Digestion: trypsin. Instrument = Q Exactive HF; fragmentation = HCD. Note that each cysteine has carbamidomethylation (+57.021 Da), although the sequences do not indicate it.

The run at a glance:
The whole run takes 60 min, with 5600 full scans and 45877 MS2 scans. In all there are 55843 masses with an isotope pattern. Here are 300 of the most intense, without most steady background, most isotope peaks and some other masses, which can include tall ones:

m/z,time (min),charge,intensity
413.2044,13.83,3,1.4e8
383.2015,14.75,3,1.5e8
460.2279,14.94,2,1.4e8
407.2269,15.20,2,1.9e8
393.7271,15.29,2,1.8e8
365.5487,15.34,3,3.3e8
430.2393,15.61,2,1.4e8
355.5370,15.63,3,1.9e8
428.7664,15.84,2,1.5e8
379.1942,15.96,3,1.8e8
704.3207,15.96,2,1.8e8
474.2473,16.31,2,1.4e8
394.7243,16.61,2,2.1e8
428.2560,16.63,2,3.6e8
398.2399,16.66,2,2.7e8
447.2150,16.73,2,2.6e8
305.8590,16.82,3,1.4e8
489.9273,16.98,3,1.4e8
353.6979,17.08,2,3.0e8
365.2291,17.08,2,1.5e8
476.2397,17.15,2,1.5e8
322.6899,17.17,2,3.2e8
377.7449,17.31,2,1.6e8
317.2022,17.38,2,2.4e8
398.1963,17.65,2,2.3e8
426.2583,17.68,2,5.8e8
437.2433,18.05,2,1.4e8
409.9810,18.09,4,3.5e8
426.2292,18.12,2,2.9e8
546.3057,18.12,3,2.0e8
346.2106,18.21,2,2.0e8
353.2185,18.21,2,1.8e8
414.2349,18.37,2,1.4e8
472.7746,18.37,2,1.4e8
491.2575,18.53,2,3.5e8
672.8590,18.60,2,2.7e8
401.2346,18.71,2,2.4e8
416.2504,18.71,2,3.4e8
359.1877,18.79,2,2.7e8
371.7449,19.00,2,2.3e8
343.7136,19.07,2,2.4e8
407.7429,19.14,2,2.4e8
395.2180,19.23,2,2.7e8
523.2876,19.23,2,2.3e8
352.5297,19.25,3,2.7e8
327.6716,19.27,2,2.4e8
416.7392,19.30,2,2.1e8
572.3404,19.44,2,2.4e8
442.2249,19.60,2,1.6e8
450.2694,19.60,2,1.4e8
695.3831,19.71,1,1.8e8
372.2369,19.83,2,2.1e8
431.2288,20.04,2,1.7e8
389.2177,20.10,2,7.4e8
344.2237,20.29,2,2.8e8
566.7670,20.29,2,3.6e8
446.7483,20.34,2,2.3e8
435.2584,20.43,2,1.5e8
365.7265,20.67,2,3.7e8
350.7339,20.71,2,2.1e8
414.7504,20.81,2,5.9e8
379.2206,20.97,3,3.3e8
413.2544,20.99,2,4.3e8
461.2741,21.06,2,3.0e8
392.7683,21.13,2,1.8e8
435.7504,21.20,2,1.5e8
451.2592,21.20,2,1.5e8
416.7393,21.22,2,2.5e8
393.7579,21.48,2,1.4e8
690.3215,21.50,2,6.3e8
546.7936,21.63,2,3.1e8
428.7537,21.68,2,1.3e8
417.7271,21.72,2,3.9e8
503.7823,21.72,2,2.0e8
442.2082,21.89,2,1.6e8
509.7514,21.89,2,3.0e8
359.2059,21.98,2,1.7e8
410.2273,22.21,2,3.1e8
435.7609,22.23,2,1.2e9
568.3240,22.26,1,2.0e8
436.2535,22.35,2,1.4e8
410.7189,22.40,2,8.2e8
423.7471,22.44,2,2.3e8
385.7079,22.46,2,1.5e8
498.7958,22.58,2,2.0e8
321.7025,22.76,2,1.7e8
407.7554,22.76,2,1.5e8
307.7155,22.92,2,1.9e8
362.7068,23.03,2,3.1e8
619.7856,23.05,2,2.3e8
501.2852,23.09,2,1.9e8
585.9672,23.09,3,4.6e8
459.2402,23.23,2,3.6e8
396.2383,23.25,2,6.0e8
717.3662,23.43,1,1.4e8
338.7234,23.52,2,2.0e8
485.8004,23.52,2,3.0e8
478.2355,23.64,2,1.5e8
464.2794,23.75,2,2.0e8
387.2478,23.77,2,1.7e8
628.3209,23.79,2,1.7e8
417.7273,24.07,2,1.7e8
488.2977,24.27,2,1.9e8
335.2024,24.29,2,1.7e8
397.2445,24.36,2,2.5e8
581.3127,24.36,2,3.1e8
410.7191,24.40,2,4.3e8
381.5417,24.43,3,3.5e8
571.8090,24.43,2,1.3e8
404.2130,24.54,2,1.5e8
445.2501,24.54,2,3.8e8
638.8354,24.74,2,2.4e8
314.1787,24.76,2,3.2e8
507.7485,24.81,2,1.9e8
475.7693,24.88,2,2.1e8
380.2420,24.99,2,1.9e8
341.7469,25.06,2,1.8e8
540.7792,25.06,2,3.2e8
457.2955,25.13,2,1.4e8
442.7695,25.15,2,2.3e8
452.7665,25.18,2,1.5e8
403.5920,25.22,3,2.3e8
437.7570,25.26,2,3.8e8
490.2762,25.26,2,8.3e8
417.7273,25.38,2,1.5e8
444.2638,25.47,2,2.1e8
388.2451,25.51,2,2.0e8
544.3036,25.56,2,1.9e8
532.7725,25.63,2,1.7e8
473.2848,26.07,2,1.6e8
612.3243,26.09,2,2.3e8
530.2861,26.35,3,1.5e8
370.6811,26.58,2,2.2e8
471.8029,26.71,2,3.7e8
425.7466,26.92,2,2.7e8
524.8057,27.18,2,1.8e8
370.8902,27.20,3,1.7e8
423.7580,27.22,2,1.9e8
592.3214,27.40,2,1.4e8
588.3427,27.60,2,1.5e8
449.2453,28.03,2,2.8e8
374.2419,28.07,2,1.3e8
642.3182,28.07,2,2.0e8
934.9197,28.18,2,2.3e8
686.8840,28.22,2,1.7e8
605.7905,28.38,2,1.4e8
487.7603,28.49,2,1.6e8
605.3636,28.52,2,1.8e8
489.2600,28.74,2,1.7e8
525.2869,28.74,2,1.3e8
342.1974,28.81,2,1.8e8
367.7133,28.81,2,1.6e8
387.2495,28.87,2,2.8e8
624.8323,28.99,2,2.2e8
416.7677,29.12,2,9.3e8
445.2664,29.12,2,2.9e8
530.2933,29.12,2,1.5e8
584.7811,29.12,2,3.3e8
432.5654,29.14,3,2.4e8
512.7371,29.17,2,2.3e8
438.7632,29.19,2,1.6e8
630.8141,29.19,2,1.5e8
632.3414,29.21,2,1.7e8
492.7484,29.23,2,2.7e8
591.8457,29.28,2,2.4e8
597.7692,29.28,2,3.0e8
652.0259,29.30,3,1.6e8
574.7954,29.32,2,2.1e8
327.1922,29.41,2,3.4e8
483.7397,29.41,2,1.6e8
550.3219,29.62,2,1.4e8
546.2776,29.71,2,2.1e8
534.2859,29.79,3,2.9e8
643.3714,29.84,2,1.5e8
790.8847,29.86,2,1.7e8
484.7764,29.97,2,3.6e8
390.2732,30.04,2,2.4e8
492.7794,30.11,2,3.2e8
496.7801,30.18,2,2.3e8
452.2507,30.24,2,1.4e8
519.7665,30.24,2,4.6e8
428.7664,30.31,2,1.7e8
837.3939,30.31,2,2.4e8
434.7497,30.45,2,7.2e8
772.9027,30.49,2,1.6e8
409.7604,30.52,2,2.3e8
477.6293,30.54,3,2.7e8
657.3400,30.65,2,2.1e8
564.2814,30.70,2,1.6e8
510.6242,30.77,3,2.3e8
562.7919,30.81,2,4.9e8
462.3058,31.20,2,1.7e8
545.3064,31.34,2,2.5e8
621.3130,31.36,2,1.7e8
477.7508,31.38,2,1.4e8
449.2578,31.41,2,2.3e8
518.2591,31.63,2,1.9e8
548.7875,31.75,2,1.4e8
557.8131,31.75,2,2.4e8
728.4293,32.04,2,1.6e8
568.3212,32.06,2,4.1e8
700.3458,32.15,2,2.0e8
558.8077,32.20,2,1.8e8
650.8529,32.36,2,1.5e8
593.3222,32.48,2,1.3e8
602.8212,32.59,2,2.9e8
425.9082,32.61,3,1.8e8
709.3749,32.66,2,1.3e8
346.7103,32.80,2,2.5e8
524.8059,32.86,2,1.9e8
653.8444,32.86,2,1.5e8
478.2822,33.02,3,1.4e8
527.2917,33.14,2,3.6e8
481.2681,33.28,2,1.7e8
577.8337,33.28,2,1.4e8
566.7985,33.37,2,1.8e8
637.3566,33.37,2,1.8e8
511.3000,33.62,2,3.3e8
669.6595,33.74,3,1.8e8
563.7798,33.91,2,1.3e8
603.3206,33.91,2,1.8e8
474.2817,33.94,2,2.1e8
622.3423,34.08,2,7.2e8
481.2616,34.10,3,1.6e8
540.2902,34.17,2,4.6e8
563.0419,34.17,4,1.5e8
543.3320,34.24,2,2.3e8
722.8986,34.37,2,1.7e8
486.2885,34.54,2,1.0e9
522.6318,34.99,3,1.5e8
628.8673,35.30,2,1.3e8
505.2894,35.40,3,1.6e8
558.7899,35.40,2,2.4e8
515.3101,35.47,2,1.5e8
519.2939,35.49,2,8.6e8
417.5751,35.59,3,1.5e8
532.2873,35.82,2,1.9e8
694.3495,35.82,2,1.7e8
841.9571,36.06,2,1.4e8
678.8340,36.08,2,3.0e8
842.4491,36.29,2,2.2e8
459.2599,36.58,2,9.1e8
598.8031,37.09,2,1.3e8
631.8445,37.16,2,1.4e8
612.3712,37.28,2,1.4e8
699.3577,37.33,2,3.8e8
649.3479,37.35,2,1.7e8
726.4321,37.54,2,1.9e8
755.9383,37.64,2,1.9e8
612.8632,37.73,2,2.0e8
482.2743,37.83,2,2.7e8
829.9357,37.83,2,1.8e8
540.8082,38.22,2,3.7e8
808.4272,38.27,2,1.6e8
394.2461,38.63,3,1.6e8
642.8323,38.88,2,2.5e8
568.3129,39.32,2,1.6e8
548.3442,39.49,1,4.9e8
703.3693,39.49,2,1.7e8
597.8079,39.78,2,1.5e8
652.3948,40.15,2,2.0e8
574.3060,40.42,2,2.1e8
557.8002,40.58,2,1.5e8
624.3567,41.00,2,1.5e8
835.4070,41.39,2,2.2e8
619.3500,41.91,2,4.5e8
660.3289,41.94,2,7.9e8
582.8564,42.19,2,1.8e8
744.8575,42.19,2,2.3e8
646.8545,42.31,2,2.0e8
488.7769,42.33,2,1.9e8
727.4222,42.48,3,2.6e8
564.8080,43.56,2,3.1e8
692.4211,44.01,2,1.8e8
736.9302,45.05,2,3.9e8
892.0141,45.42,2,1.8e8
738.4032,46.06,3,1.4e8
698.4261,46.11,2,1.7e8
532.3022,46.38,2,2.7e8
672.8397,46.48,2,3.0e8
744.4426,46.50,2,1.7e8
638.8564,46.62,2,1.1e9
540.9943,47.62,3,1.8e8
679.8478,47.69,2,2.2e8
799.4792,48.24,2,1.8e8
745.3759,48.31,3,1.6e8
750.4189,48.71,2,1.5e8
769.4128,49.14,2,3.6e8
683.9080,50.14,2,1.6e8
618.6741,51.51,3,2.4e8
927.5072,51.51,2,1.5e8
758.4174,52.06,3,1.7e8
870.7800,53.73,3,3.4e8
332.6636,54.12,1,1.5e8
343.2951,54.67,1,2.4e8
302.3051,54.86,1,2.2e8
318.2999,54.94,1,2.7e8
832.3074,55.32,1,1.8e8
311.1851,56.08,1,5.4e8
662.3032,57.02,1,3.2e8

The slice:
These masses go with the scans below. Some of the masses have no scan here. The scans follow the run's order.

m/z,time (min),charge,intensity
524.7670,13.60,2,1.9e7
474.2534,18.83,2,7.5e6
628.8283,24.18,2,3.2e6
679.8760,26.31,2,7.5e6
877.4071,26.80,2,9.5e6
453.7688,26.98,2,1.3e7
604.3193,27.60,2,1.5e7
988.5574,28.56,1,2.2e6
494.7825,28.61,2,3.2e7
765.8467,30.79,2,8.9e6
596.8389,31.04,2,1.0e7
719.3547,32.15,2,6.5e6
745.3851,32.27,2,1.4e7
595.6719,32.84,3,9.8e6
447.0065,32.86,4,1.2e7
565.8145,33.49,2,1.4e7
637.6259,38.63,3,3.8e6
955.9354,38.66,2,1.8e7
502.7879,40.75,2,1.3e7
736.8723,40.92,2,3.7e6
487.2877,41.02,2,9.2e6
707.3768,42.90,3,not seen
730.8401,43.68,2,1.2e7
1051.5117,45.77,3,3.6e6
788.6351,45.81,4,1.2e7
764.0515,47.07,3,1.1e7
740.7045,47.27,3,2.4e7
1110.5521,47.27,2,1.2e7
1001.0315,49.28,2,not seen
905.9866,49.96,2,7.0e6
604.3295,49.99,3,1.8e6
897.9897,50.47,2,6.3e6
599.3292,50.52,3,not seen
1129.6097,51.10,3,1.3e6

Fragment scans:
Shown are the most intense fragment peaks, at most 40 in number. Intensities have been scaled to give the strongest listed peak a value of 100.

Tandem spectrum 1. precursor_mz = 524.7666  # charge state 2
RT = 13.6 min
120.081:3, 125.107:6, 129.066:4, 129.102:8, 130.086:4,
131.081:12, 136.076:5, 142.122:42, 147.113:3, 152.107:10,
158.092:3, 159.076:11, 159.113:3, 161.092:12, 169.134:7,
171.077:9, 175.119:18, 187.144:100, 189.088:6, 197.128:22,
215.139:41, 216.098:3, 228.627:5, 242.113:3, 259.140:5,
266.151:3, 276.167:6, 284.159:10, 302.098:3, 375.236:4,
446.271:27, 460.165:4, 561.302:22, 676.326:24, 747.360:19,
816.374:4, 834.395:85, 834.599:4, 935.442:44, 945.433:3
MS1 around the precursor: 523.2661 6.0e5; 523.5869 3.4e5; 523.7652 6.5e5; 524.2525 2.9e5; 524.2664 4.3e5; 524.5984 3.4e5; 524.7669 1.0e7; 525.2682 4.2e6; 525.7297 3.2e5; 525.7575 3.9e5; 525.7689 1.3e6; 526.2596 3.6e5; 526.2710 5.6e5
Putative peptide: ITSADDAVTR
Confidence in the match: 99%
Matched peaks:
175.119: y1
276.167: y2
375.236: y3
446.271: y4
561.302: y5
676.326: y6
747.360: y7
834.395: y8
935.442: y9
215.139: b2
158.092: y1-NH3
259.140: y2-NH3
197.128: b2-H2O
284.159: b3-H2O
187.144: a2
131.081: int. SA-CO
159.076: int. SA
161.092: int. TS-CO
171.077: int. TS-H2O
189.088: int. TS
302.098: int. ADD

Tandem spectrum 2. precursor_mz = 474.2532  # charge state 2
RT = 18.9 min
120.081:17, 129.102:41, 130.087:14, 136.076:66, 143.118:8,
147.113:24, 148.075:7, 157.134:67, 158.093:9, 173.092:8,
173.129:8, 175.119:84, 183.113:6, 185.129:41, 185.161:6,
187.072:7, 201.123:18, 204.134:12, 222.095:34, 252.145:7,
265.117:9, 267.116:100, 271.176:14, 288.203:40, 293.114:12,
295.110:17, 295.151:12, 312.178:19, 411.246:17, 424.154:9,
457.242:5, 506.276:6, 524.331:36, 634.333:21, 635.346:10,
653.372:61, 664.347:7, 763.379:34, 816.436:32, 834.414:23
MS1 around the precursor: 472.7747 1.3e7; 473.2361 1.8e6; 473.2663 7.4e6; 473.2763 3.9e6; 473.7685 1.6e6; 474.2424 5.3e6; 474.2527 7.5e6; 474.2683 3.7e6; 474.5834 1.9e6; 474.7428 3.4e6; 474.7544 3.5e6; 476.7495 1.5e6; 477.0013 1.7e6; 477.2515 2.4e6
Putative peptide: no reliable match

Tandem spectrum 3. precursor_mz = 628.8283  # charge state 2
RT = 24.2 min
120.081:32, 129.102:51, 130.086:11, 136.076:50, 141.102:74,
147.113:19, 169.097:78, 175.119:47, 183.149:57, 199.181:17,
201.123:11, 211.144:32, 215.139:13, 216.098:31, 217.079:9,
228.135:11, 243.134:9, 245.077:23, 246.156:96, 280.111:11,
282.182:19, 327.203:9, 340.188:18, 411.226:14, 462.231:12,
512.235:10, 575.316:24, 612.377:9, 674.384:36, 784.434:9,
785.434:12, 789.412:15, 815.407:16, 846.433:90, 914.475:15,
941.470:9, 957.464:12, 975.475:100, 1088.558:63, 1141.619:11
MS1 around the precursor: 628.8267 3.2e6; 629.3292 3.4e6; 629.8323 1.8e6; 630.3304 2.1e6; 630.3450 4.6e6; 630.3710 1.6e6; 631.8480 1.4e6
Putative peptide: no reliable match

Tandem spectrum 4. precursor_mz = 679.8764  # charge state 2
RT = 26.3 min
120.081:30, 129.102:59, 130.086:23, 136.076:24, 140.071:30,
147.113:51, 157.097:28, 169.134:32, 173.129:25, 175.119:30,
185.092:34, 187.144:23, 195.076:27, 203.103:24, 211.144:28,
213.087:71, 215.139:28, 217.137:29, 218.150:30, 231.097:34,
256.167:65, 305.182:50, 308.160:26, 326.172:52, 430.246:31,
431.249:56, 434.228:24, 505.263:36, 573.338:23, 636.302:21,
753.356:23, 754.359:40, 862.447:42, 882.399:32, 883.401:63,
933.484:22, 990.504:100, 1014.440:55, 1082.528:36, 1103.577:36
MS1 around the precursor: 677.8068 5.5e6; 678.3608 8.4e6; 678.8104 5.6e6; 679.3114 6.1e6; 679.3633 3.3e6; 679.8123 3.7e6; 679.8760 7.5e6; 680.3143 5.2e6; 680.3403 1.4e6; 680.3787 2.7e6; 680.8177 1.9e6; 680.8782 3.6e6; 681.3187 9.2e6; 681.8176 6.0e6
Putative peptide: unknown

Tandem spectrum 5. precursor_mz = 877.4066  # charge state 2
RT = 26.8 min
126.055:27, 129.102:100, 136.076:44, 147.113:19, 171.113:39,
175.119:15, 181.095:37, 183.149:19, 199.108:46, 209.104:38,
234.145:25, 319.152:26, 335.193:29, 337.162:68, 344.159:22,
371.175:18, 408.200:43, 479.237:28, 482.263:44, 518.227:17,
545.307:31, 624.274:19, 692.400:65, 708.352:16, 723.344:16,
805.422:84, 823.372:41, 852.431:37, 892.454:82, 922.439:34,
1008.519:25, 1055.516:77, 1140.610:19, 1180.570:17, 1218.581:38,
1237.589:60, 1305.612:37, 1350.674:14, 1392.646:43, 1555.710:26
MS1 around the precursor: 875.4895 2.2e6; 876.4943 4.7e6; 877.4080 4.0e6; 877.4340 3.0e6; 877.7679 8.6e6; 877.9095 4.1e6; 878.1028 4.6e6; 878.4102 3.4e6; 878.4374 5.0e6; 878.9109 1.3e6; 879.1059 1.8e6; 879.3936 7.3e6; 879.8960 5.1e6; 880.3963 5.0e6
Putative peptide: PTYSSYYSPYPSVSR
Confidence in the match: 99%
Matched peaks:
175.119: y1
545.307: y5
805.422: y7
892.454: y8
1055.516: y9
1218.581: y10
1305.612: y11
1392.646: y12
1555.710: y13
199.108: b2
181.095: b2-H2O
344.159: b3-H2O
518.227: b5-H2O
171.113: a2
136.076: Imm-Y

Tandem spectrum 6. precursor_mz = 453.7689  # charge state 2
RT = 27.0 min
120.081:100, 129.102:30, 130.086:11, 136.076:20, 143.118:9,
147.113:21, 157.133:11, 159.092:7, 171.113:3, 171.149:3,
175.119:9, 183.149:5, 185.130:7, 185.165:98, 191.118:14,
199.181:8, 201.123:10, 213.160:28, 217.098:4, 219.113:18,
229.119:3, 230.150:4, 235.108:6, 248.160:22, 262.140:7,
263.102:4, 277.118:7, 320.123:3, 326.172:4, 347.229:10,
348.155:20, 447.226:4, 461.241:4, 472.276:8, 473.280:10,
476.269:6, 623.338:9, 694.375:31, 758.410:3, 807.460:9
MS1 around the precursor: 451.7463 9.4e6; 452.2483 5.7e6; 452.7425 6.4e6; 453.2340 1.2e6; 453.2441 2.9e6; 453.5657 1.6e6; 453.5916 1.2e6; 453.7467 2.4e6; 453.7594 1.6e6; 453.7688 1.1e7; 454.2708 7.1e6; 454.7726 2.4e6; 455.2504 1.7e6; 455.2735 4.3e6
Putative peptide: VLAFEVTK
Confidence in the match: 99%
Matched peaks:
147.113: y1
248.160: y2
347.229: y3
476.269: y4
623.338: y5
694.375: y6
807.460: y7
213.160: b2
129.102: y1-H2O
130.086: y1-NH3
230.150: y2-H2O
185.165: a2
157.133: int. LA-CO
185.130: int. LA
191.118: int. AF-CO
201.123: int. VT
219.113: int. AF
229.119: int. EV
277.118: int. FE
348.155: int. AFE
447.226: int. AFEV
461.241: int. LAFE
120.081: Imm-F

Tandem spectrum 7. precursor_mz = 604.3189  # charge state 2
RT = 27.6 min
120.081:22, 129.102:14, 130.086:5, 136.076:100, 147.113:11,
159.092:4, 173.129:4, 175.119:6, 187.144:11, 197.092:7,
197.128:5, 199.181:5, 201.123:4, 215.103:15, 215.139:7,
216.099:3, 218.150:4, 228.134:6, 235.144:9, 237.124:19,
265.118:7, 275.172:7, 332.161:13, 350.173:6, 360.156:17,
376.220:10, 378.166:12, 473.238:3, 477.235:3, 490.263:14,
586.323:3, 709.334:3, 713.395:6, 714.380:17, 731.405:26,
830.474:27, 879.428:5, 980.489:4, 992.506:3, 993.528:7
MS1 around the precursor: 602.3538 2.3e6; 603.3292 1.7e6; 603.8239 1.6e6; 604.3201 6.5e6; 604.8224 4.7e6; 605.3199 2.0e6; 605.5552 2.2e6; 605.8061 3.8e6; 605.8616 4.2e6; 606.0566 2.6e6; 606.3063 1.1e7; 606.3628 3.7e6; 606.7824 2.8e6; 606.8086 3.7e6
Putative peptide: (+42.01)-ATYVQLNTGAK
Confidence in the match: 99%
Matched peaks:
147.113: y1
218.150: y2
275.172: y3
376.220: y4
490.263: y5
731.405: y7
830.474: y8
215.103: b2
378.166: b3
477.235: b4
129.102: y1-H2O
130.086: y1-NH3
201.123: y2-NH3
473.238: y5-NH3
237.124: y5-NH3 2+
586.323: y6-NH3
713.395: y7-H2O
714.380: y7-NH3
197.092: b2-H2O
360.156: b3-H2O
350.173: a3
216.099: int. NT
228.134: int. VQ
265.118: int. TY
136.076: Imm-Y

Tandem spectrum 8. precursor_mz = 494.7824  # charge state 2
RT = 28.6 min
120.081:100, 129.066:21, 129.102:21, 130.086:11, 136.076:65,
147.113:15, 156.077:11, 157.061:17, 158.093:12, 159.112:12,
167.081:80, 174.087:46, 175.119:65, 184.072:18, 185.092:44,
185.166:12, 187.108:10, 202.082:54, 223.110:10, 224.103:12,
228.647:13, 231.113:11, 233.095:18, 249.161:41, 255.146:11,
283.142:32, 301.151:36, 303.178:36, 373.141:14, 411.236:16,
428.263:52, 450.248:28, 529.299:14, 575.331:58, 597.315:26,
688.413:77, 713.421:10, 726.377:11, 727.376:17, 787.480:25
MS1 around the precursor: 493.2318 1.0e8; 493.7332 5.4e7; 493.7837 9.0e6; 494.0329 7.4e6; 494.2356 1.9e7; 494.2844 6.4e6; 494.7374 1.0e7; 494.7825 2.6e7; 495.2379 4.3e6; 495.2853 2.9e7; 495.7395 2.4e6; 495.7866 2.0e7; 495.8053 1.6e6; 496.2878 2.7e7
Putative peptide: NSVIFPGVR
Confidence in the match: 95%
Matched peaks:
175.119: y1
428.263: y4
575.331: y5
688.413: y6
787.480: y7
202.082: b2
301.151: b3
158.093: y1-NH3
411.236: y4-NH3
184.072: b2-H2O
283.142: b3-H2O
174.087: a2
159.112: int. SV-CO
187.108: int. SV
120.081: Imm-F

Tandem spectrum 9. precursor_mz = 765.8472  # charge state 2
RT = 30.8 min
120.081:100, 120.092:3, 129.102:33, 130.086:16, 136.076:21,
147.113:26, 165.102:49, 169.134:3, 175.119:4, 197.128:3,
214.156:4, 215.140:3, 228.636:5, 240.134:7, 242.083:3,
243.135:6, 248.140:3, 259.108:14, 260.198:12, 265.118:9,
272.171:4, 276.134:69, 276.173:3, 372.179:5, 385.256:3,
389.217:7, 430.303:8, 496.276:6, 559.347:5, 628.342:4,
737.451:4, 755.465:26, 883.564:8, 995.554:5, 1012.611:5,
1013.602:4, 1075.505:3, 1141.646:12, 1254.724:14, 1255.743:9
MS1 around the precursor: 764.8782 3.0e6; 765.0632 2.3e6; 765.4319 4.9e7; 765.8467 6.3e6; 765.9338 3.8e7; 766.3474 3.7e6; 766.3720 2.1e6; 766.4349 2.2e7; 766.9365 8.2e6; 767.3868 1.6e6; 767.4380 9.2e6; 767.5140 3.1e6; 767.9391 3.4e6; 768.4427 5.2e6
Putative peptide: EYYGENFGADLPR
Confidence in the match: 90%
Matched peaks:
175.119: y1
272.171: y2
385.256: y3
628.342: y6
265.118: a2
120.081: Imm-F
136.076: Imm-Y
Looks chimeric with: FQIEEKPVEGLLK, charge 2, m/z 765.43; its peaks: y1 147.113, y2 260.198, b2 276.134, b3 389.217, y4 430.303, y5 559.347, y7 755.465, y8 883.564, y9 1012.611, y10 1141.646, y11 1254.724

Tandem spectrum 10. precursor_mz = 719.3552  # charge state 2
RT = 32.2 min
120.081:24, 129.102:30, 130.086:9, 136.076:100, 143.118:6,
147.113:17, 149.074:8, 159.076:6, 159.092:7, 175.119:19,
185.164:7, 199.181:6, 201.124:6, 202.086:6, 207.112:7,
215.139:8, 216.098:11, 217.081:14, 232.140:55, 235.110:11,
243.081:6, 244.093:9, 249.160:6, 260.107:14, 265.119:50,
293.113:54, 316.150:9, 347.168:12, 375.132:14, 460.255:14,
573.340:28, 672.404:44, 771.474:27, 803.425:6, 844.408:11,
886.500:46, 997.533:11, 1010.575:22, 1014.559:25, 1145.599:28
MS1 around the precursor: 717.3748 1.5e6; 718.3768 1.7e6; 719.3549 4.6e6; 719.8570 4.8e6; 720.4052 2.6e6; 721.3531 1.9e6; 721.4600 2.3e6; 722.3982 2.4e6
Putative peptide: YEMQDVVIIDGR
Confidence in the match: 99%
Matched peaks:
175.119: y1
232.140: y2
347.168: y3
460.255: y4
573.340: y5
672.404: y6
771.474: y7
886.500: y8
1014.559: y9
1145.599: y10
293.113: b2
997.533: y9-NH3
265.119: a2
216.098: int. QD-CO
244.093: int. QD
260.107: int. MQ
375.132: int. MQD
136.076: Imm-Y

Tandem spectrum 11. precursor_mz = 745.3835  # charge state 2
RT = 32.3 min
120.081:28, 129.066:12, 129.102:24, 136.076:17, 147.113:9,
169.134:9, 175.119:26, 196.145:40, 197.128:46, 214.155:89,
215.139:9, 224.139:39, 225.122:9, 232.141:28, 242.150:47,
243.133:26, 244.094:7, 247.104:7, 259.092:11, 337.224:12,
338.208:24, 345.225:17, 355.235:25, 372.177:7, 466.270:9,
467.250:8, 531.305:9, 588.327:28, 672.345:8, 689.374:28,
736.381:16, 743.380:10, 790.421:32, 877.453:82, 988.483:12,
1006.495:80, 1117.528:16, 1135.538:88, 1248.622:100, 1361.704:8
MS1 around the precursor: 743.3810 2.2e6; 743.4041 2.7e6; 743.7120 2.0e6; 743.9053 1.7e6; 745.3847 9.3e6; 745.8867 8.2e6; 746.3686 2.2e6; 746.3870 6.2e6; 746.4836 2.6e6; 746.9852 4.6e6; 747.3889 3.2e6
Putative peptide: QLLEESTTGWIGR
Confidence in the match: 99%
Matched peaks:
175.119: y1
232.141: y2
345.225: y3
531.305: y4
588.327: y5
689.374: y6
790.421: y7
877.453: y8
1006.495: y9
1135.538: y10
1248.622: y11
1361.704: y12
242.150: b2
355.235: b3
672.345: y6-NH3
988.483: y9-H2O
1117.528: y10-H2O
224.139: b2-H2O
225.122: b2-NH3
337.224: b3-H2O
338.208: b3-NH3
466.270: b4-H2O
467.250: b4-NH3
214.155: a2
736.381: parent-H2O 2+
215.139: int. LE-CO
243.133: int. LE
259.092: int. EE
372.177: int. LEE

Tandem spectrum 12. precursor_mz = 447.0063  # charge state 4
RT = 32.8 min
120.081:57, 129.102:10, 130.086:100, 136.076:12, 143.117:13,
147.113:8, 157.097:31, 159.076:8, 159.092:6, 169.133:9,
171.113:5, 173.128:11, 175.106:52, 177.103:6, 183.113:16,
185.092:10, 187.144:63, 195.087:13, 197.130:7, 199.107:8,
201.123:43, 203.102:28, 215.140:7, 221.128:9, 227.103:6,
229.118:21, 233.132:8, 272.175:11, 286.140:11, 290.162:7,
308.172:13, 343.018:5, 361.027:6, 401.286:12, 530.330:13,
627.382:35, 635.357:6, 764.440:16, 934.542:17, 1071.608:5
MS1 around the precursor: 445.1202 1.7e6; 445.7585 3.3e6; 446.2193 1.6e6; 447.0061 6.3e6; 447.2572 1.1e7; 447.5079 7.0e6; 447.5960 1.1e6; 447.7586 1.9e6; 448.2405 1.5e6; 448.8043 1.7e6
Putative peptide: TTIDLGIHGLHPELIR
Confidence in the match: 90%
Matched peaks:
401.286: y3
530.330: y4
627.382: y5
764.440: y6
934.542: y8
1071.608: y9
203.102: b2
185.092: b2-H2O
175.106: a2
286.140: int. DLG
308.172: int. GIH

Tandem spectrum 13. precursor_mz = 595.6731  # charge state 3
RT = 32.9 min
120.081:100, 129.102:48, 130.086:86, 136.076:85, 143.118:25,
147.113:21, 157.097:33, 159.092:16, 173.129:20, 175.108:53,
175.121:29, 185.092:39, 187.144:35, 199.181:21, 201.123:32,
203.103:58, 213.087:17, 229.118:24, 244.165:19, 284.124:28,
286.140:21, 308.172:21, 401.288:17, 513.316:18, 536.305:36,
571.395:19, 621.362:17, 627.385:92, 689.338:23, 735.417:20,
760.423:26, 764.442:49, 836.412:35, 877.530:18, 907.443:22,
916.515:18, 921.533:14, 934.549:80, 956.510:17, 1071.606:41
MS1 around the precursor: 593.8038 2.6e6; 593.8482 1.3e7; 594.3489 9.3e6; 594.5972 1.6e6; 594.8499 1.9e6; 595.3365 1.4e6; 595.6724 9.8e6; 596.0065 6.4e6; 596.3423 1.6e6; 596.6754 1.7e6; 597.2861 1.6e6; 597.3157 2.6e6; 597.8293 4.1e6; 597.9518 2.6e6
The same neutral mass as scan 12, at another charge and at about the same time. Shared peaks include scan 12's b2, y3, y5, y6, y8 and y9.
Putative peptide: TTIDLGIHGLHPELIR
Confidence in the match: 99%
Matched peaks:
175.121: y1
401.288: y3
627.385: y5
764.442: y6
877.530: y7
934.549: y8
1071.606: y9
536.305: y9 2+
621.362: y11 2+
735.417: y13 2+
203.103: b2
185.092: b2-H2O
175.108: a2
286.140: int. DLG
308.172: int. GIH
Looks chimeric with: DPAAFWADAAR, charge 2, m/z 595.78; its peaks: b2 213.087, b3 284.124, y6 689.338, y7 836.412, y8 907.443

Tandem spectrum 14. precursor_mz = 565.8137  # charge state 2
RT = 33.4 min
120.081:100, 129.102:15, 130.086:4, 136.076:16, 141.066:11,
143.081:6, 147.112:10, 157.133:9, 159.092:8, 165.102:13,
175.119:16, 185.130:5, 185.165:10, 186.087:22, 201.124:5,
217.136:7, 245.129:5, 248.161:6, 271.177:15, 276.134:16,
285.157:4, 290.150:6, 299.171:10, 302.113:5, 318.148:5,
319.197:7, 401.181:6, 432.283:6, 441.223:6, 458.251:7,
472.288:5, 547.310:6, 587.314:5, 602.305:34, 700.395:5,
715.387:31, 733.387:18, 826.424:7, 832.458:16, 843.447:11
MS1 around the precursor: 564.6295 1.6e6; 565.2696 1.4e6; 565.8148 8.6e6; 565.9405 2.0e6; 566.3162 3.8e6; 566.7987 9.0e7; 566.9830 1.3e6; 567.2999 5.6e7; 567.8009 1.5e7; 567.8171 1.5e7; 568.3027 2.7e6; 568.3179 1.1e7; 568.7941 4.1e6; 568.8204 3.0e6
Putative peptide: M(+15.99)GLILDISPR
Confidence in the match: 90%
Matched peaks:
175.119: y1
472.288: y4
587.314: y5
700.395: y6
318.148: b3
285.157: y5-H2O 2+
141.066: b2-CH4SO
290.150: a3
Looks chimeric with: AAFQLGSPWR, charge 2, m/z 566.80; its peaks: b2 143.081, y3 458.251, y5 602.305, y6 715.387, y7 843.447

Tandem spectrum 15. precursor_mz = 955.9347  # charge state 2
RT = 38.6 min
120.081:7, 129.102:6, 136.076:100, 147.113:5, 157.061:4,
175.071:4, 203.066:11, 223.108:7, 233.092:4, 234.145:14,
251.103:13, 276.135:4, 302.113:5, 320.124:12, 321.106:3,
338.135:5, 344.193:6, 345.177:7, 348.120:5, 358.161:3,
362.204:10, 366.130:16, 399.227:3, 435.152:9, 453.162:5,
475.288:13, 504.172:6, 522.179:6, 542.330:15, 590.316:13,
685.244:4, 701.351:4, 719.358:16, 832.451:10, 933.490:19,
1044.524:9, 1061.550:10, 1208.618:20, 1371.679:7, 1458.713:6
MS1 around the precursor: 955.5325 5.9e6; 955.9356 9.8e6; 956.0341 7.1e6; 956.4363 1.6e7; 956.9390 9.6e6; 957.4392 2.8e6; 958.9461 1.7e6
Putative peptide: SDYSSYFQTIEDLQSK
Confidence in the match: 99%
Matched peaks:
147.113: y1
234.145: y2
362.204: y3
475.288: y4
590.316: y5
719.358: y6
933.490: y8
1061.550: y9
1208.618: y10
1371.679: y11
1458.713: y12
203.066: b2
366.130: b3
453.162: b4
129.102: y1-H2O
344.193: y3-H2O
345.177: y3-NH3
701.351: y6-H2O
1044.524: y9-NH3
348.120: b3-H2O
435.152: b4-H2O
522.179: b5-H2O
685.244: b6-H2O
175.071: a2
338.135: a3
223.108: int. YS-CO
233.092: int. YS-H2O
251.103: int. YS
276.135: int. FQ
358.161: int. IED
120.081: Imm-F
136.076: Imm-Y

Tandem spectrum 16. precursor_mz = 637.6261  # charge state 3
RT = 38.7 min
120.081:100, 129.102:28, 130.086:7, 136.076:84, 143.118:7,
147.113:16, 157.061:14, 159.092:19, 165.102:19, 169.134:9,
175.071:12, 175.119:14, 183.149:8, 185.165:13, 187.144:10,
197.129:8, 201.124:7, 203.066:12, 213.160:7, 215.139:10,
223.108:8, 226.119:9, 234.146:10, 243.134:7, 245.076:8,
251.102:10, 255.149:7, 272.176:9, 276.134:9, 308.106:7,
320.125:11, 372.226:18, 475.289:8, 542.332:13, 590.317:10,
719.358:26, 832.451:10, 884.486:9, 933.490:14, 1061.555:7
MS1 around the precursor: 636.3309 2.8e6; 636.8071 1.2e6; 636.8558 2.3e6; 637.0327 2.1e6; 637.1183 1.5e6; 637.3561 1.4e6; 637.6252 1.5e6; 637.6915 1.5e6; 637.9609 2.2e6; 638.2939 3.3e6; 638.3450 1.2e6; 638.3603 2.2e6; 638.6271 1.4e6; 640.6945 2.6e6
Same neutral mass as scan 15, in a different charge state and at about the same time. Recurring here: that scan's b2, y1, y2, y4, y5, y6, y8 and y9.
Putative peptide: SDYSSYFQTIEDLQSK
Confidence in the match: 99%
Matched peaks:
147.113: y1
234.146: y2
475.289: y4
590.317: y5
719.358: y6
832.451: y7
933.490: y8
1061.555: y9
203.066: b2
129.102: y1-H2O
130.086: y1-NH3
175.071: a2
187.144: int. TI-CO
197.129: int. TI-H2O
215.139: int. TI
223.108: int. YS-CO
243.134: int. IE
245.076: int. ED
251.102: int. YS
276.134: int. FQ
120.081: Imm-F
136.076: Imm-Y

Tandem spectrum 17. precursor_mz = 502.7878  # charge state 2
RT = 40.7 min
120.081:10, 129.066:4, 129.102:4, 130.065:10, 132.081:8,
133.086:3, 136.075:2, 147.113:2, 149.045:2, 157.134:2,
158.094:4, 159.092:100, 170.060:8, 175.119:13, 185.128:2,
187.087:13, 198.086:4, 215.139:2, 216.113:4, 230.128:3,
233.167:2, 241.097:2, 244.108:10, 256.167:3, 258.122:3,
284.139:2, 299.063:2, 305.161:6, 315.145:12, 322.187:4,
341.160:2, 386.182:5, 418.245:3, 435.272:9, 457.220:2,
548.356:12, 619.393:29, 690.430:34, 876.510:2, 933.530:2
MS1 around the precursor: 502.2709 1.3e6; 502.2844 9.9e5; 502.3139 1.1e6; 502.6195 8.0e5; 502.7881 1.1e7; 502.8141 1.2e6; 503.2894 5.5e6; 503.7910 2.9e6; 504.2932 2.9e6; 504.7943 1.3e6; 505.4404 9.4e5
Putative peptide: AGWAAIIFR
Confidence in the match: 99%
Matched peaks:
175.119: y1
322.187: y2
435.272: y3
548.356: y4
619.393: y5
690.430: y6
876.510: y7
933.530: y8
129.066: b2
315.145: b3
386.182: b4
457.220: b5
158.094: y1-NH3
305.161: y2-NH3
418.245: y3-NH3
157.134: int. AI-CO
185.128: int. AI
216.113: int. GW-CO
230.128: int. WA-CO
244.108: int. GW
256.167: int. AAI
258.122: int. WA
120.081: Imm-F
159.092: Imm-W

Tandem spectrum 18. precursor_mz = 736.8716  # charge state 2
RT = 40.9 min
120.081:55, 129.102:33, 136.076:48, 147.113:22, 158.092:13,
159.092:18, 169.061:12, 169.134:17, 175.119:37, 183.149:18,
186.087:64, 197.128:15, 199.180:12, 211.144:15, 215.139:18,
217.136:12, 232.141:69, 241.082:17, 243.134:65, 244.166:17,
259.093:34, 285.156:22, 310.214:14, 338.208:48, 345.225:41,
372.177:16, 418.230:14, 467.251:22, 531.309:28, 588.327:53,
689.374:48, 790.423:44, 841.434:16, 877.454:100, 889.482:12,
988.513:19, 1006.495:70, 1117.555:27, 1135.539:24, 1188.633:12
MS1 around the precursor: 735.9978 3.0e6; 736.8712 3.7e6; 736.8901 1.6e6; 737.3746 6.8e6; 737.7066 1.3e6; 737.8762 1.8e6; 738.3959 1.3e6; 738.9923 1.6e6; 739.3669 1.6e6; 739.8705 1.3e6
Relative to scan 11, the neutral mass is about 17.02 Da lighter. Shared peaks include that scan's y3, y4, y5, y6, y7, y8, y9 and y10. Shifted by that mass: that scan's b3 to 338.208.
Putative peptide: (-17.03)-QLLEESTTGWIGR
Confidence in the match: 99%
Matched peaks:
175.119: y1
232.141: y2
345.225: y3
531.309: y4
588.327: y5
689.374: y6
790.423: y7
877.454: y8
1006.495: y9
1135.539: y10
338.208: b3
467.251: b4
158.092: y1-NH3
197.128: a2
310.214: a3
215.139: int. LE-CO
241.082: int. EE-H2O
243.134: int. LE
259.093: int. EE
372.177: int. LEE
159.092: Imm-W

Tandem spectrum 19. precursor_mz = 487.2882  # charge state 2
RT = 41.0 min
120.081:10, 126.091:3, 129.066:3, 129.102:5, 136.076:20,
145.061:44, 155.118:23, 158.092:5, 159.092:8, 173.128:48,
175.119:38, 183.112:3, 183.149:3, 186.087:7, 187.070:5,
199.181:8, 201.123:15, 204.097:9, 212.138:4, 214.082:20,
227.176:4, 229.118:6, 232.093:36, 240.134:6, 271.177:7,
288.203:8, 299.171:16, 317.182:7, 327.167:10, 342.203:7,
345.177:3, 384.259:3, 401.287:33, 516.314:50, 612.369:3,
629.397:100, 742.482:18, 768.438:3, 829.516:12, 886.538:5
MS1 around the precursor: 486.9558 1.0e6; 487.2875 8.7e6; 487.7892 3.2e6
Putative peptide: SGSILDLLR
Confidence in the match: 99%
Matched peaks:
175.119: y1
288.203: y2
401.287: y3
516.314: y4
629.397: y5
742.482: y6
829.516: y7
886.538: y8
145.061: b2
232.093: b3
345.177: b4
158.092: y1-NH3
271.177: y2-NH3
384.259: y3-NH3
612.369: y5-NH3
214.082: b3-H2O
327.167: b4-H2O
204.097: a3
317.182: a4
173.128: int. SI-CO
183.112: int. SI-H2O
199.181: int. IL-CO
201.123: int. SI
227.176: int. IL
229.118: int. LD
342.203: int. ILD

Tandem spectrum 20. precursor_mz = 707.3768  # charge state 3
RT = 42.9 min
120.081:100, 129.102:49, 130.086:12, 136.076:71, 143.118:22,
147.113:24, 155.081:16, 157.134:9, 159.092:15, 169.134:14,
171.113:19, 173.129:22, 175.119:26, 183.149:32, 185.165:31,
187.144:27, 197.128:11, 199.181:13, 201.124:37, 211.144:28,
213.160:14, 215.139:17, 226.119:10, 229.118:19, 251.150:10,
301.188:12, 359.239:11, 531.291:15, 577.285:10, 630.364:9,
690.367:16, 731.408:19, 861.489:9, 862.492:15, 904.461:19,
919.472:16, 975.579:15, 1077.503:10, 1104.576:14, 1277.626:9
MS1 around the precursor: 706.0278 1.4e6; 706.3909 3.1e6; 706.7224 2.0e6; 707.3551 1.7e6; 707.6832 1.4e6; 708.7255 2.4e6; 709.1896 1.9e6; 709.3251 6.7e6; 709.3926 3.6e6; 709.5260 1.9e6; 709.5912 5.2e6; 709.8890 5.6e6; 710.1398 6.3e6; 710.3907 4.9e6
Putative peptide: unidentified

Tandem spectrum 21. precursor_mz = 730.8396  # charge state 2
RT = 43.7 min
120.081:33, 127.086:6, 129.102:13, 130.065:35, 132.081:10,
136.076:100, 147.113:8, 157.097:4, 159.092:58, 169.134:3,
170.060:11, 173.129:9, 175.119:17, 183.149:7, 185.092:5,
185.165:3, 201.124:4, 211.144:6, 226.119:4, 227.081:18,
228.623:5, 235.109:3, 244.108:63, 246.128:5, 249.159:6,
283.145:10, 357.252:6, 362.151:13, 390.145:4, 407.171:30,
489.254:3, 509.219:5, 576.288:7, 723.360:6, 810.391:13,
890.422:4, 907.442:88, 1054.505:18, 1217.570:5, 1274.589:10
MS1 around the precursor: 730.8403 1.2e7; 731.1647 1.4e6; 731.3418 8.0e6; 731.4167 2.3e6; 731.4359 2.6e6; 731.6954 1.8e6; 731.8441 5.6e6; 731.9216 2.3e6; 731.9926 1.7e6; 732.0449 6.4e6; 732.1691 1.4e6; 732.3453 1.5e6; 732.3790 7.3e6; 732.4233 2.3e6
Putative peptide: WGYFPSFSGAWR
Confidence in the match: 99%
Matched peaks:
175.119: y1
489.254: y4
576.288: y5
723.360: y6
810.391: y7
907.442: y8
1054.505: y9
1217.570: y10
1274.589: y11
244.108: b2
407.171: b3
890.422: y8-NH3
157.097: int. PS-CO
185.092: int. PS
235.109: int. SF
120.081: Imm-F
136.076: Imm-Y
159.092: Imm-W

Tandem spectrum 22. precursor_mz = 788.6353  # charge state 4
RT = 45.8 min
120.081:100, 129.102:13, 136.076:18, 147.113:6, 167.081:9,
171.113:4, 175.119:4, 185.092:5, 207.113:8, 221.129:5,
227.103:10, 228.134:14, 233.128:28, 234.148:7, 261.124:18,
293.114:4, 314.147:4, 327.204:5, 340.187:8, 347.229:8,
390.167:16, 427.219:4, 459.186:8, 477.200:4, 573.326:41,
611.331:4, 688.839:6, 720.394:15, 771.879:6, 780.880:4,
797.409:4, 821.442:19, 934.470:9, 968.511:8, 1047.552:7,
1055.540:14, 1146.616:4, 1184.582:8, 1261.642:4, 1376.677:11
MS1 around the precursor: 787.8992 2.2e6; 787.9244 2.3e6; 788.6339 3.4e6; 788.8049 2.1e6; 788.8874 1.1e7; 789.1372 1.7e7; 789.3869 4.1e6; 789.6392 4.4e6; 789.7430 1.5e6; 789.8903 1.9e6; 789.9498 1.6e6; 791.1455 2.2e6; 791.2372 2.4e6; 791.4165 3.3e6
Putative peptide: LNVFHWHIVDDPSFPYESFTFPELSK
Confidence in the match: 99%
Matched peaks:
147.113: y1
347.229: y3
573.326: y5
720.394: y6
821.442: y7
968.511: y8
1055.540: y9
1184.582: y10
228.134: b2
327.204: b3
611.331: b5
797.409: b6
934.470: b7
1047.552: b8
1146.616: b9
1261.642: b10
1376.677: b11
688.839: b11 2+
780.880: b13 2+
129.102: y1-H2O
771.879: b13-H2O 2+
167.081: int. PS-H2O
185.092: int. PS
227.103: int. PE
233.128: int. PY-CO
261.124: int. PY
293.114: int. YE
340.187: int. PEL
390.167: int. PYE
427.219: int. PELS
477.200: int. PYES
120.081: Imm-F
136.076: Imm-Y

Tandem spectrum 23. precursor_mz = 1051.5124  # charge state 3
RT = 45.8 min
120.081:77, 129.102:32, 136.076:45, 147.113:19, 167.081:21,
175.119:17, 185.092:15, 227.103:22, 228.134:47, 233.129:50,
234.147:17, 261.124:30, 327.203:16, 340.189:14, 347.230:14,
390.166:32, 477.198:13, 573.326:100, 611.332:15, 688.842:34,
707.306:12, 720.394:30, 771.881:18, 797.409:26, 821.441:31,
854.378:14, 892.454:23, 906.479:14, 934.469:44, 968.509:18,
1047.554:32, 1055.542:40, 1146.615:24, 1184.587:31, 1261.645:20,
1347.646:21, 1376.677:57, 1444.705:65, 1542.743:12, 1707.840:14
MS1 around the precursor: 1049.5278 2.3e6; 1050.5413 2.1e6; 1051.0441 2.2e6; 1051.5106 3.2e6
Putative peptide: LNVFHWHIVDDPSFPYESFTFPELSK with an M+1 precursor
Confidence in the match: 99%
Matched peaks:
147.113: y1
234.147: y2
347.230: y3
573.326: y5
720.394: y6
821.441: y7
968.509: y8
1055.542: y9
1184.587: y10
1347.646: y11
1444.705: y12
228.134: b2
327.203: b3
611.332: b5
797.409: b6
934.469: b7
1047.554: b8
1146.615: b9
1261.645: b10
1376.677: b11
688.842: b11 2+
1707.840: b14
129.102: y1-H2O
1542.743: b13-H2O
771.881: b13-H2O 2+
906.479: a7
167.081: int. PS-H2O
185.092: int. PS
227.103: int. PE
233.129: int. PY-CO
261.124: int. PY
340.189: int. PEL
390.166: int. PYE
477.198: int. PYES
120.081: Imm-F
136.076: Imm-Y

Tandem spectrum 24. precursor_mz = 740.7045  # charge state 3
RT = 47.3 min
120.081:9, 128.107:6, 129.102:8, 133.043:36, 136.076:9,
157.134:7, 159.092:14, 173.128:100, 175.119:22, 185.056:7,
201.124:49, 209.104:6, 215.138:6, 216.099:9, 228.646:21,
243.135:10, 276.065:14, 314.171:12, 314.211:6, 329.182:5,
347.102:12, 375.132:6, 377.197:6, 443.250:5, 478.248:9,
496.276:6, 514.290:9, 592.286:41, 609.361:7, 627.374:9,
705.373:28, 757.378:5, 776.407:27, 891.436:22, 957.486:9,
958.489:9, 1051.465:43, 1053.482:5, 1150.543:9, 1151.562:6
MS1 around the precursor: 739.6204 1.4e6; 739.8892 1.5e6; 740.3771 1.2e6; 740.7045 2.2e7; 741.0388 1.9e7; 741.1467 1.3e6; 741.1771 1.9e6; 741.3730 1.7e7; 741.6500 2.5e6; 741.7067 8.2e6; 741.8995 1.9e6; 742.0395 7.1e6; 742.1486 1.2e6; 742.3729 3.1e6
Putative peptide: TVLEALNTDLVCDAINTAMR
Confidence in the match: 99%
Matched peaks:
175.119: y1
377.197: y3
478.248: y4
592.286: y5
705.373: y6
776.407: y7
891.436: y8
1051.465: y9
1150.543: y10
201.124: b2
314.211: b3
443.250: b4
514.290: b5
627.374: b6
957.486: b9
496.276: b5-H2O
609.361: b6-H2O
173.128: a2
215.138: int. LE-CO
216.099: int. NT
243.135: int. LE
276.065: int. CD
314.171: int. LEA
329.182: int. LNT
347.102: int. CDA
375.132: int. VCD
133.043: Imm-C(cam)
958.489: b9 isotope

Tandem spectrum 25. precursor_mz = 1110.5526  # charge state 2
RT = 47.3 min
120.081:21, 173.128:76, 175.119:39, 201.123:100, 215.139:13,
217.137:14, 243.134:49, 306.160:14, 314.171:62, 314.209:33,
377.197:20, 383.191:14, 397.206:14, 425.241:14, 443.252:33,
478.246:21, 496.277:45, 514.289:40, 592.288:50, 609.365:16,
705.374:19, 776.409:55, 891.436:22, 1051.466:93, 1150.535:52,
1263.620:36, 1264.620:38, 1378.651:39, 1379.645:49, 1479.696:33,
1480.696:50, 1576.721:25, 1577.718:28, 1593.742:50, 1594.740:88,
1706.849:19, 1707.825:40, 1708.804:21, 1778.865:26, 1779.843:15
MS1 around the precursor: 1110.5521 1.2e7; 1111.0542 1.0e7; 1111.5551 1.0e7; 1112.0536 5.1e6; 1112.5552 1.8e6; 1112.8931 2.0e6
Same neutral mass as scan 24, at another charge and at about the same time. Recurring here: that scan's y3, y4, y5, y6, y7, y8, y9 and y10.
Putative peptide: TVLEALNTDLVCDAINTAMR
Confidence in the match: 99%
Matched peaks:
175.119: y1
306.160: y2
377.197: y3
478.246: y4
592.288: y5
705.374: y6
776.409: y7
891.436: y8
1051.466: y9
1150.535: y10
1263.620: y11
1378.651: y12
1479.696: y13
1593.742: y14
201.123: b2
314.209: b3
443.252: b4
514.289: b5
1576.721: y14-NH3
425.241: b4-H2O
496.277: b5-H2O
609.365: b6-H2O
173.128: a2
215.139: int. LE-CO
243.134: int. LE
314.171: int. LEA
1264.620: y11 isotope
1379.645: y12 isotope
1480.696: y13 isotope
1577.718: y14-NH3 isotope
1594.740: y14 isotope

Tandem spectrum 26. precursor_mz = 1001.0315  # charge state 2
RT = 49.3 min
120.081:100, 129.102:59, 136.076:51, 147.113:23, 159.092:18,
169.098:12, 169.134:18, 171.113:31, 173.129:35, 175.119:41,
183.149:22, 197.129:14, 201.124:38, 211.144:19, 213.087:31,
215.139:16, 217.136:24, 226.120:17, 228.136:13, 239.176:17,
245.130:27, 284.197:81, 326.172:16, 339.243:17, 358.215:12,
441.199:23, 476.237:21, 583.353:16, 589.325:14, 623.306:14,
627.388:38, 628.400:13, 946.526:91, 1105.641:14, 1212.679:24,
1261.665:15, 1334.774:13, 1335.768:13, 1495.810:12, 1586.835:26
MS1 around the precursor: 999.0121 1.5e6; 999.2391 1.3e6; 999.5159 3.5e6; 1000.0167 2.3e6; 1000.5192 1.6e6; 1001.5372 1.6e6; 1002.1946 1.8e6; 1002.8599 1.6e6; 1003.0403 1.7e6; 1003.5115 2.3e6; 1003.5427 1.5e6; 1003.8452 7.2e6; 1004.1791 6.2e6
Putative peptide: IGLMPDIDSIPFIIAEEK
Confidence in the match: 90%
Matched peaks:
147.113: y1
476.237: y4
589.325: y5
946.526: y8
1261.665: y11
1586.835: y14
171.113: b2
284.197: b3
129.102: y1-H2O
326.172: int. PDI
358.215: int. IPF
441.199: int. PDID
120.081: Imm-F

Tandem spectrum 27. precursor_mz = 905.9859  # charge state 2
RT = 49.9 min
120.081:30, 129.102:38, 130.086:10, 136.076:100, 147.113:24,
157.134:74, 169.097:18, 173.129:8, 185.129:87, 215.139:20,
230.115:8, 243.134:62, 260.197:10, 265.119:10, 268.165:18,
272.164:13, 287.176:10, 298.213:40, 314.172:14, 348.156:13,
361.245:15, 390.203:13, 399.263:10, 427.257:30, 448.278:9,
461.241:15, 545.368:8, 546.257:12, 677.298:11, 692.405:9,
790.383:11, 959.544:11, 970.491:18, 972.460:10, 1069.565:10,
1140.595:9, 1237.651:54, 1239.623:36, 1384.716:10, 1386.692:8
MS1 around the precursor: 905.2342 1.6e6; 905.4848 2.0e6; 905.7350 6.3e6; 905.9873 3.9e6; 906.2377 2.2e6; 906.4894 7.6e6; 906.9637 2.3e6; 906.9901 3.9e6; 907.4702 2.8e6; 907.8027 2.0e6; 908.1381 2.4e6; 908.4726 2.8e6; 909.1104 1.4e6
Putative peptide: AIIEFPAVYDM(+15.99)LATIK
Confidence in the match: 99%
Matched peaks:
147.113: y1
260.197: y2
361.245: y3
545.368: y5
692.405: y6
970.491: y8
1069.565: y9
1140.595: y10
1237.651: y11
1384.716: y12
185.129: b2
298.213: b3
427.257: b4
129.102: y1-H2O
130.086: y1-NH3
157.134: a2
399.263: a4
169.097: int. PA
215.139: int. TI
243.134: int. IE
268.165: int. PAV
390.203: int. IEF
546.257: int. PAVYD
120.081: Imm-F
136.076: Imm-Y

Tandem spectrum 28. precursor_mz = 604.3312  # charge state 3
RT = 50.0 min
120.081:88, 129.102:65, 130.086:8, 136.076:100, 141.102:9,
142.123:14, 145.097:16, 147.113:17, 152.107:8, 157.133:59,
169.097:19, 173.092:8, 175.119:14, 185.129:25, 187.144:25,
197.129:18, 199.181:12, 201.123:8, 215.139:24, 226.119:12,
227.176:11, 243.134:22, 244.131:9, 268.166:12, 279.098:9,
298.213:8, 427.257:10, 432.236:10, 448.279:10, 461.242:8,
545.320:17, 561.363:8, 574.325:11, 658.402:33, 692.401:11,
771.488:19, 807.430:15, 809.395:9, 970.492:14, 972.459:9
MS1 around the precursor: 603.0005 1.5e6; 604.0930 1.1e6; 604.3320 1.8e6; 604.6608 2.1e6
Same neutral mass as scan 27, at another charge and at about the same time. The peaks in common include that scan's b2, b3, b4, y1, y6 and y8.
Putative peptide: AIIEFPAVYDM(+15.99)LATIK
Confidence in the match: 90%
Matched peaks:
147.113: y1
692.401: y6
807.430: y7
970.492: y8
185.129: b2
298.213: b3
427.257: b4
574.325: b5
129.102: y1-H2O
130.086: y1-NH3
157.133: a2
141.102: int. PA-CO
145.097: int. AT-CO
169.097: int. PA
173.092: int. AT
187.144: int. TI-CO
197.129: int. TI-H2O
199.181: int. II-CO
215.139: int. TI
227.176: int. II
243.134: int. IE
268.166: int. PAV
279.098: int. YD
120.081: Imm-F
136.076: Imm-Y

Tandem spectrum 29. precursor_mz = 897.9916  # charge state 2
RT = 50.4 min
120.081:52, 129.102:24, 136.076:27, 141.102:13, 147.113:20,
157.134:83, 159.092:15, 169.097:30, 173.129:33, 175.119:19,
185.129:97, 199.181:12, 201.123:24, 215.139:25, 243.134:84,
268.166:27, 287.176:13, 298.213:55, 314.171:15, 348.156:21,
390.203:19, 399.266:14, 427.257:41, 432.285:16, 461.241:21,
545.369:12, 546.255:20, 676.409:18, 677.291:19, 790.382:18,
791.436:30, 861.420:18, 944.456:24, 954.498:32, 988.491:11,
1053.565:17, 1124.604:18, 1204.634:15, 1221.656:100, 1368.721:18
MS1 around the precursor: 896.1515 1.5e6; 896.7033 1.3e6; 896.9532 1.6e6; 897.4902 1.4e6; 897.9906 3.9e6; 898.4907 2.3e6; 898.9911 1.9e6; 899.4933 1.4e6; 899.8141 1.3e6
Compared with scan 27, this peptide measures about 15.99 Da lighter. Shared peaks include that scan's b2, b3, b4, y1 and y5. Moved by the same mass: that scan's y6 to 676.409, y8 to 954.498, y9 to 1053.565, y10 to 1124.604, y11 to 1221.656.
Putative peptide: AIIEFPAVYDMLATIK
Confidence in the match: 99%
Matched peaks:
147.113: y1
432.285: y4
545.369: y5
676.409: y6
791.436: y7
954.498: y8
1053.565: y9
1124.604: y10
1221.656: y11
1368.721: y12
185.129: b2
298.213: b3
427.257: b4
129.102: y1-H2O
1204.634: y11-NH3
157.134: a2
141.102: int. PA-CO
169.097: int. PA
215.139: int. TI
243.134: int. IE
268.166: int. PAV
390.203: int. IEF
546.255: int. PAVYD
120.081: Imm-F
136.076: Imm-Y

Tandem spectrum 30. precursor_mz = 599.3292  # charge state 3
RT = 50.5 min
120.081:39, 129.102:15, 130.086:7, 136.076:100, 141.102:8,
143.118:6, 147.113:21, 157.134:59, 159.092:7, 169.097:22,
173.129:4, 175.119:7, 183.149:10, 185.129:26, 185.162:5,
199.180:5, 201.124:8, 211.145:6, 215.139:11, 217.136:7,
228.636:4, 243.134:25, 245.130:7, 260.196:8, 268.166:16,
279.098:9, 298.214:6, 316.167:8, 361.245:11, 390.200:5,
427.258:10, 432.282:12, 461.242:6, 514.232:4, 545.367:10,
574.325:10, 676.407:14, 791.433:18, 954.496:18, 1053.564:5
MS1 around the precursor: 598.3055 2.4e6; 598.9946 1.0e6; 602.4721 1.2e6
Putative peptide: AIIEFPAVYDMLATIK with an M+1 precursor
Confidence in the match: 99%
Matched peaks:
147.113: y1
260.196: y2
361.245: y3
432.282: y4
545.367: y5
676.407: y6
791.433: y7
954.496: y8
1053.564: y9
185.129: b2
298.214: b3
427.258: b4
574.325: b5
129.102: y1-H2O
130.086: y1-NH3
157.134: a2
141.102: int. PA-CO
169.097: int. PA
215.139: int. TI
243.134: int. IE
245.130: int. FP
268.166: int. PAV
279.098: int. YD
316.167: int. FPA
390.200: int. IEF
120.081: Imm-F
136.076: Imm-Y

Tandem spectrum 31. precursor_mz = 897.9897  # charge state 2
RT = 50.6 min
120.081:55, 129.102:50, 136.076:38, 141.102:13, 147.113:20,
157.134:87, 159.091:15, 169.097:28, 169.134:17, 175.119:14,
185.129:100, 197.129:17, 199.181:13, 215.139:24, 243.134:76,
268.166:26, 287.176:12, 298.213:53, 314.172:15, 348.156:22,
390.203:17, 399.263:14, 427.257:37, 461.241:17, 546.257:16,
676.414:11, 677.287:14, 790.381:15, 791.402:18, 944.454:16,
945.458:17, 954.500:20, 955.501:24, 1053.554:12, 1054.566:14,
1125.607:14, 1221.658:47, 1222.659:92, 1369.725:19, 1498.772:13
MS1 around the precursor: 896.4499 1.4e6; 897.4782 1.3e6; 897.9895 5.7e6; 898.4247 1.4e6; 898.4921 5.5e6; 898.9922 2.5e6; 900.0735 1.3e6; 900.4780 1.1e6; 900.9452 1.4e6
Same precursor as scan 29 and at about the same time. Shared peaks include scan 29's b2, b3, b4, y1, y6, y8 and y11.
Putative peptide: AIIEFPAVYDMLATIK
Confidence in the match: 99%
Matched peaks:
147.113: y1
676.414: y6
954.500: y8
1221.658: y11
185.129: b2
298.213: b3
427.257: b4
129.102: y1-H2O
157.134: a2
399.263: a4
141.102: int. PA-CO
169.097: int. PA
197.129: int. TI-H2O
215.139: int. TI
243.134: int. IE
268.166: int. PAV
390.203: int. IEF
546.257: int. PAVYD
120.081: Imm-F
136.076: Imm-Y

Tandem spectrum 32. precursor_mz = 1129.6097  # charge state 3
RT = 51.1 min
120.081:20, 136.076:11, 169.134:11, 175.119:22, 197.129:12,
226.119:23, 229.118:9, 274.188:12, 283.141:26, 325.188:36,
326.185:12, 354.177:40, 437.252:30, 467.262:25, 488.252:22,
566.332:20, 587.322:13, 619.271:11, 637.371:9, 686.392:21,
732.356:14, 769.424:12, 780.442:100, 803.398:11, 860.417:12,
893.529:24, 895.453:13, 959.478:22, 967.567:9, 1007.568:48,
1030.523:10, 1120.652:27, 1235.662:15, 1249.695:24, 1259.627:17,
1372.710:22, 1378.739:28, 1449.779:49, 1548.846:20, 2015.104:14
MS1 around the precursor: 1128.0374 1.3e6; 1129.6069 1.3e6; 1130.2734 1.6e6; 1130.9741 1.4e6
Putative peptide: FGQ(+0.98)VDAIAGVATGAIPQGALVAEELNLPFVYVR
Confidence in the match: 90%
Matched peaks:
175.119: y1
274.188: y2
437.252: y3
780.442: y6
893.529: y7
1007.568: y8
1120.652: y9
1249.695: y10
1378.739: y11
1449.779: y12
1548.846: y13
2015.104: y18
619.271: b6
732.356: b7
803.398: b8
860.417: b9
959.478: b10
1030.523: b11
1259.627: b14
1372.710: b15
226.119: int. PQ
229.118: int. Q(+0.98)V
283.141: int. PQG
325.188: int. NLP
354.177: int. PQGA
467.262: int. PQGAL
566.332: int. PQGALV
120.081: Imm-F
136.076: Imm-Y

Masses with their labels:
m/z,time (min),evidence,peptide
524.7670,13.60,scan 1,ITSADDAVTR
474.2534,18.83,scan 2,unlabelled
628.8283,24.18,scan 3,unlabelled
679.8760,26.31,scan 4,unlabelled
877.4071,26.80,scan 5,PTYSSYYSPYPSVSR
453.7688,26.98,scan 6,VLAFEVTK
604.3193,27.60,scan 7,(+42.01)-ATYVQLNTGAK
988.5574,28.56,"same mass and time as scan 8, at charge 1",NSVIFPGVR
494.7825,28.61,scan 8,NSVIFPGVR
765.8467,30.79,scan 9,EYYGENFGADLPR
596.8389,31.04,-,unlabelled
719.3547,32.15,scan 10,YEMQDVVIIDGR
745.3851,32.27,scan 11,QLLEESTTGWIGR
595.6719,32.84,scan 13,TTIDLGIHGLHPELIR
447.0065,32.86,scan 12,TTIDLGIHGLHPELIR
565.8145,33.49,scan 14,M(+15.99)GLILDISPR
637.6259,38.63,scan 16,SDYSSYFQTIEDLQSK
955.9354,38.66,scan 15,SDYSSYFQTIEDLQSK
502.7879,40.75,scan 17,AGWAAIIFR
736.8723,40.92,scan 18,(-17.03)-QLLEESTTGWIGR
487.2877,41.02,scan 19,SGSILDLLR
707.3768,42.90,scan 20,unlabelled
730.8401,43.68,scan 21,WGYFPSFSGAWR
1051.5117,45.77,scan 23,LNVFHWHIVDDPSFPYESFTFPELSK with an M+1 precursor
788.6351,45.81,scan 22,LNVFHWHIVDDPSFPYESFTFPELSK
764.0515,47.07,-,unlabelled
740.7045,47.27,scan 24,TVLEALNTDLVCDAINTAMR
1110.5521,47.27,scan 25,TVLEALNTDLVCDAINTAMR
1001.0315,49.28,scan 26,IGLMPDIDSIPFIIAEEK
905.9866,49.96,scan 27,AIIEFPAVYDM(+15.99)LATIK
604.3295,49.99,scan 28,AIIEFPAVYDM(+15.99)LATIK
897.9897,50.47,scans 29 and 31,AIIEFPAVYDMLATIK
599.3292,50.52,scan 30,AIIEFPAVYDMLATIK with an M+1 precursor
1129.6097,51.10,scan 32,FGQ(+0.98)VDAIAGVATGAIPQGALVAEELNLPFVYVR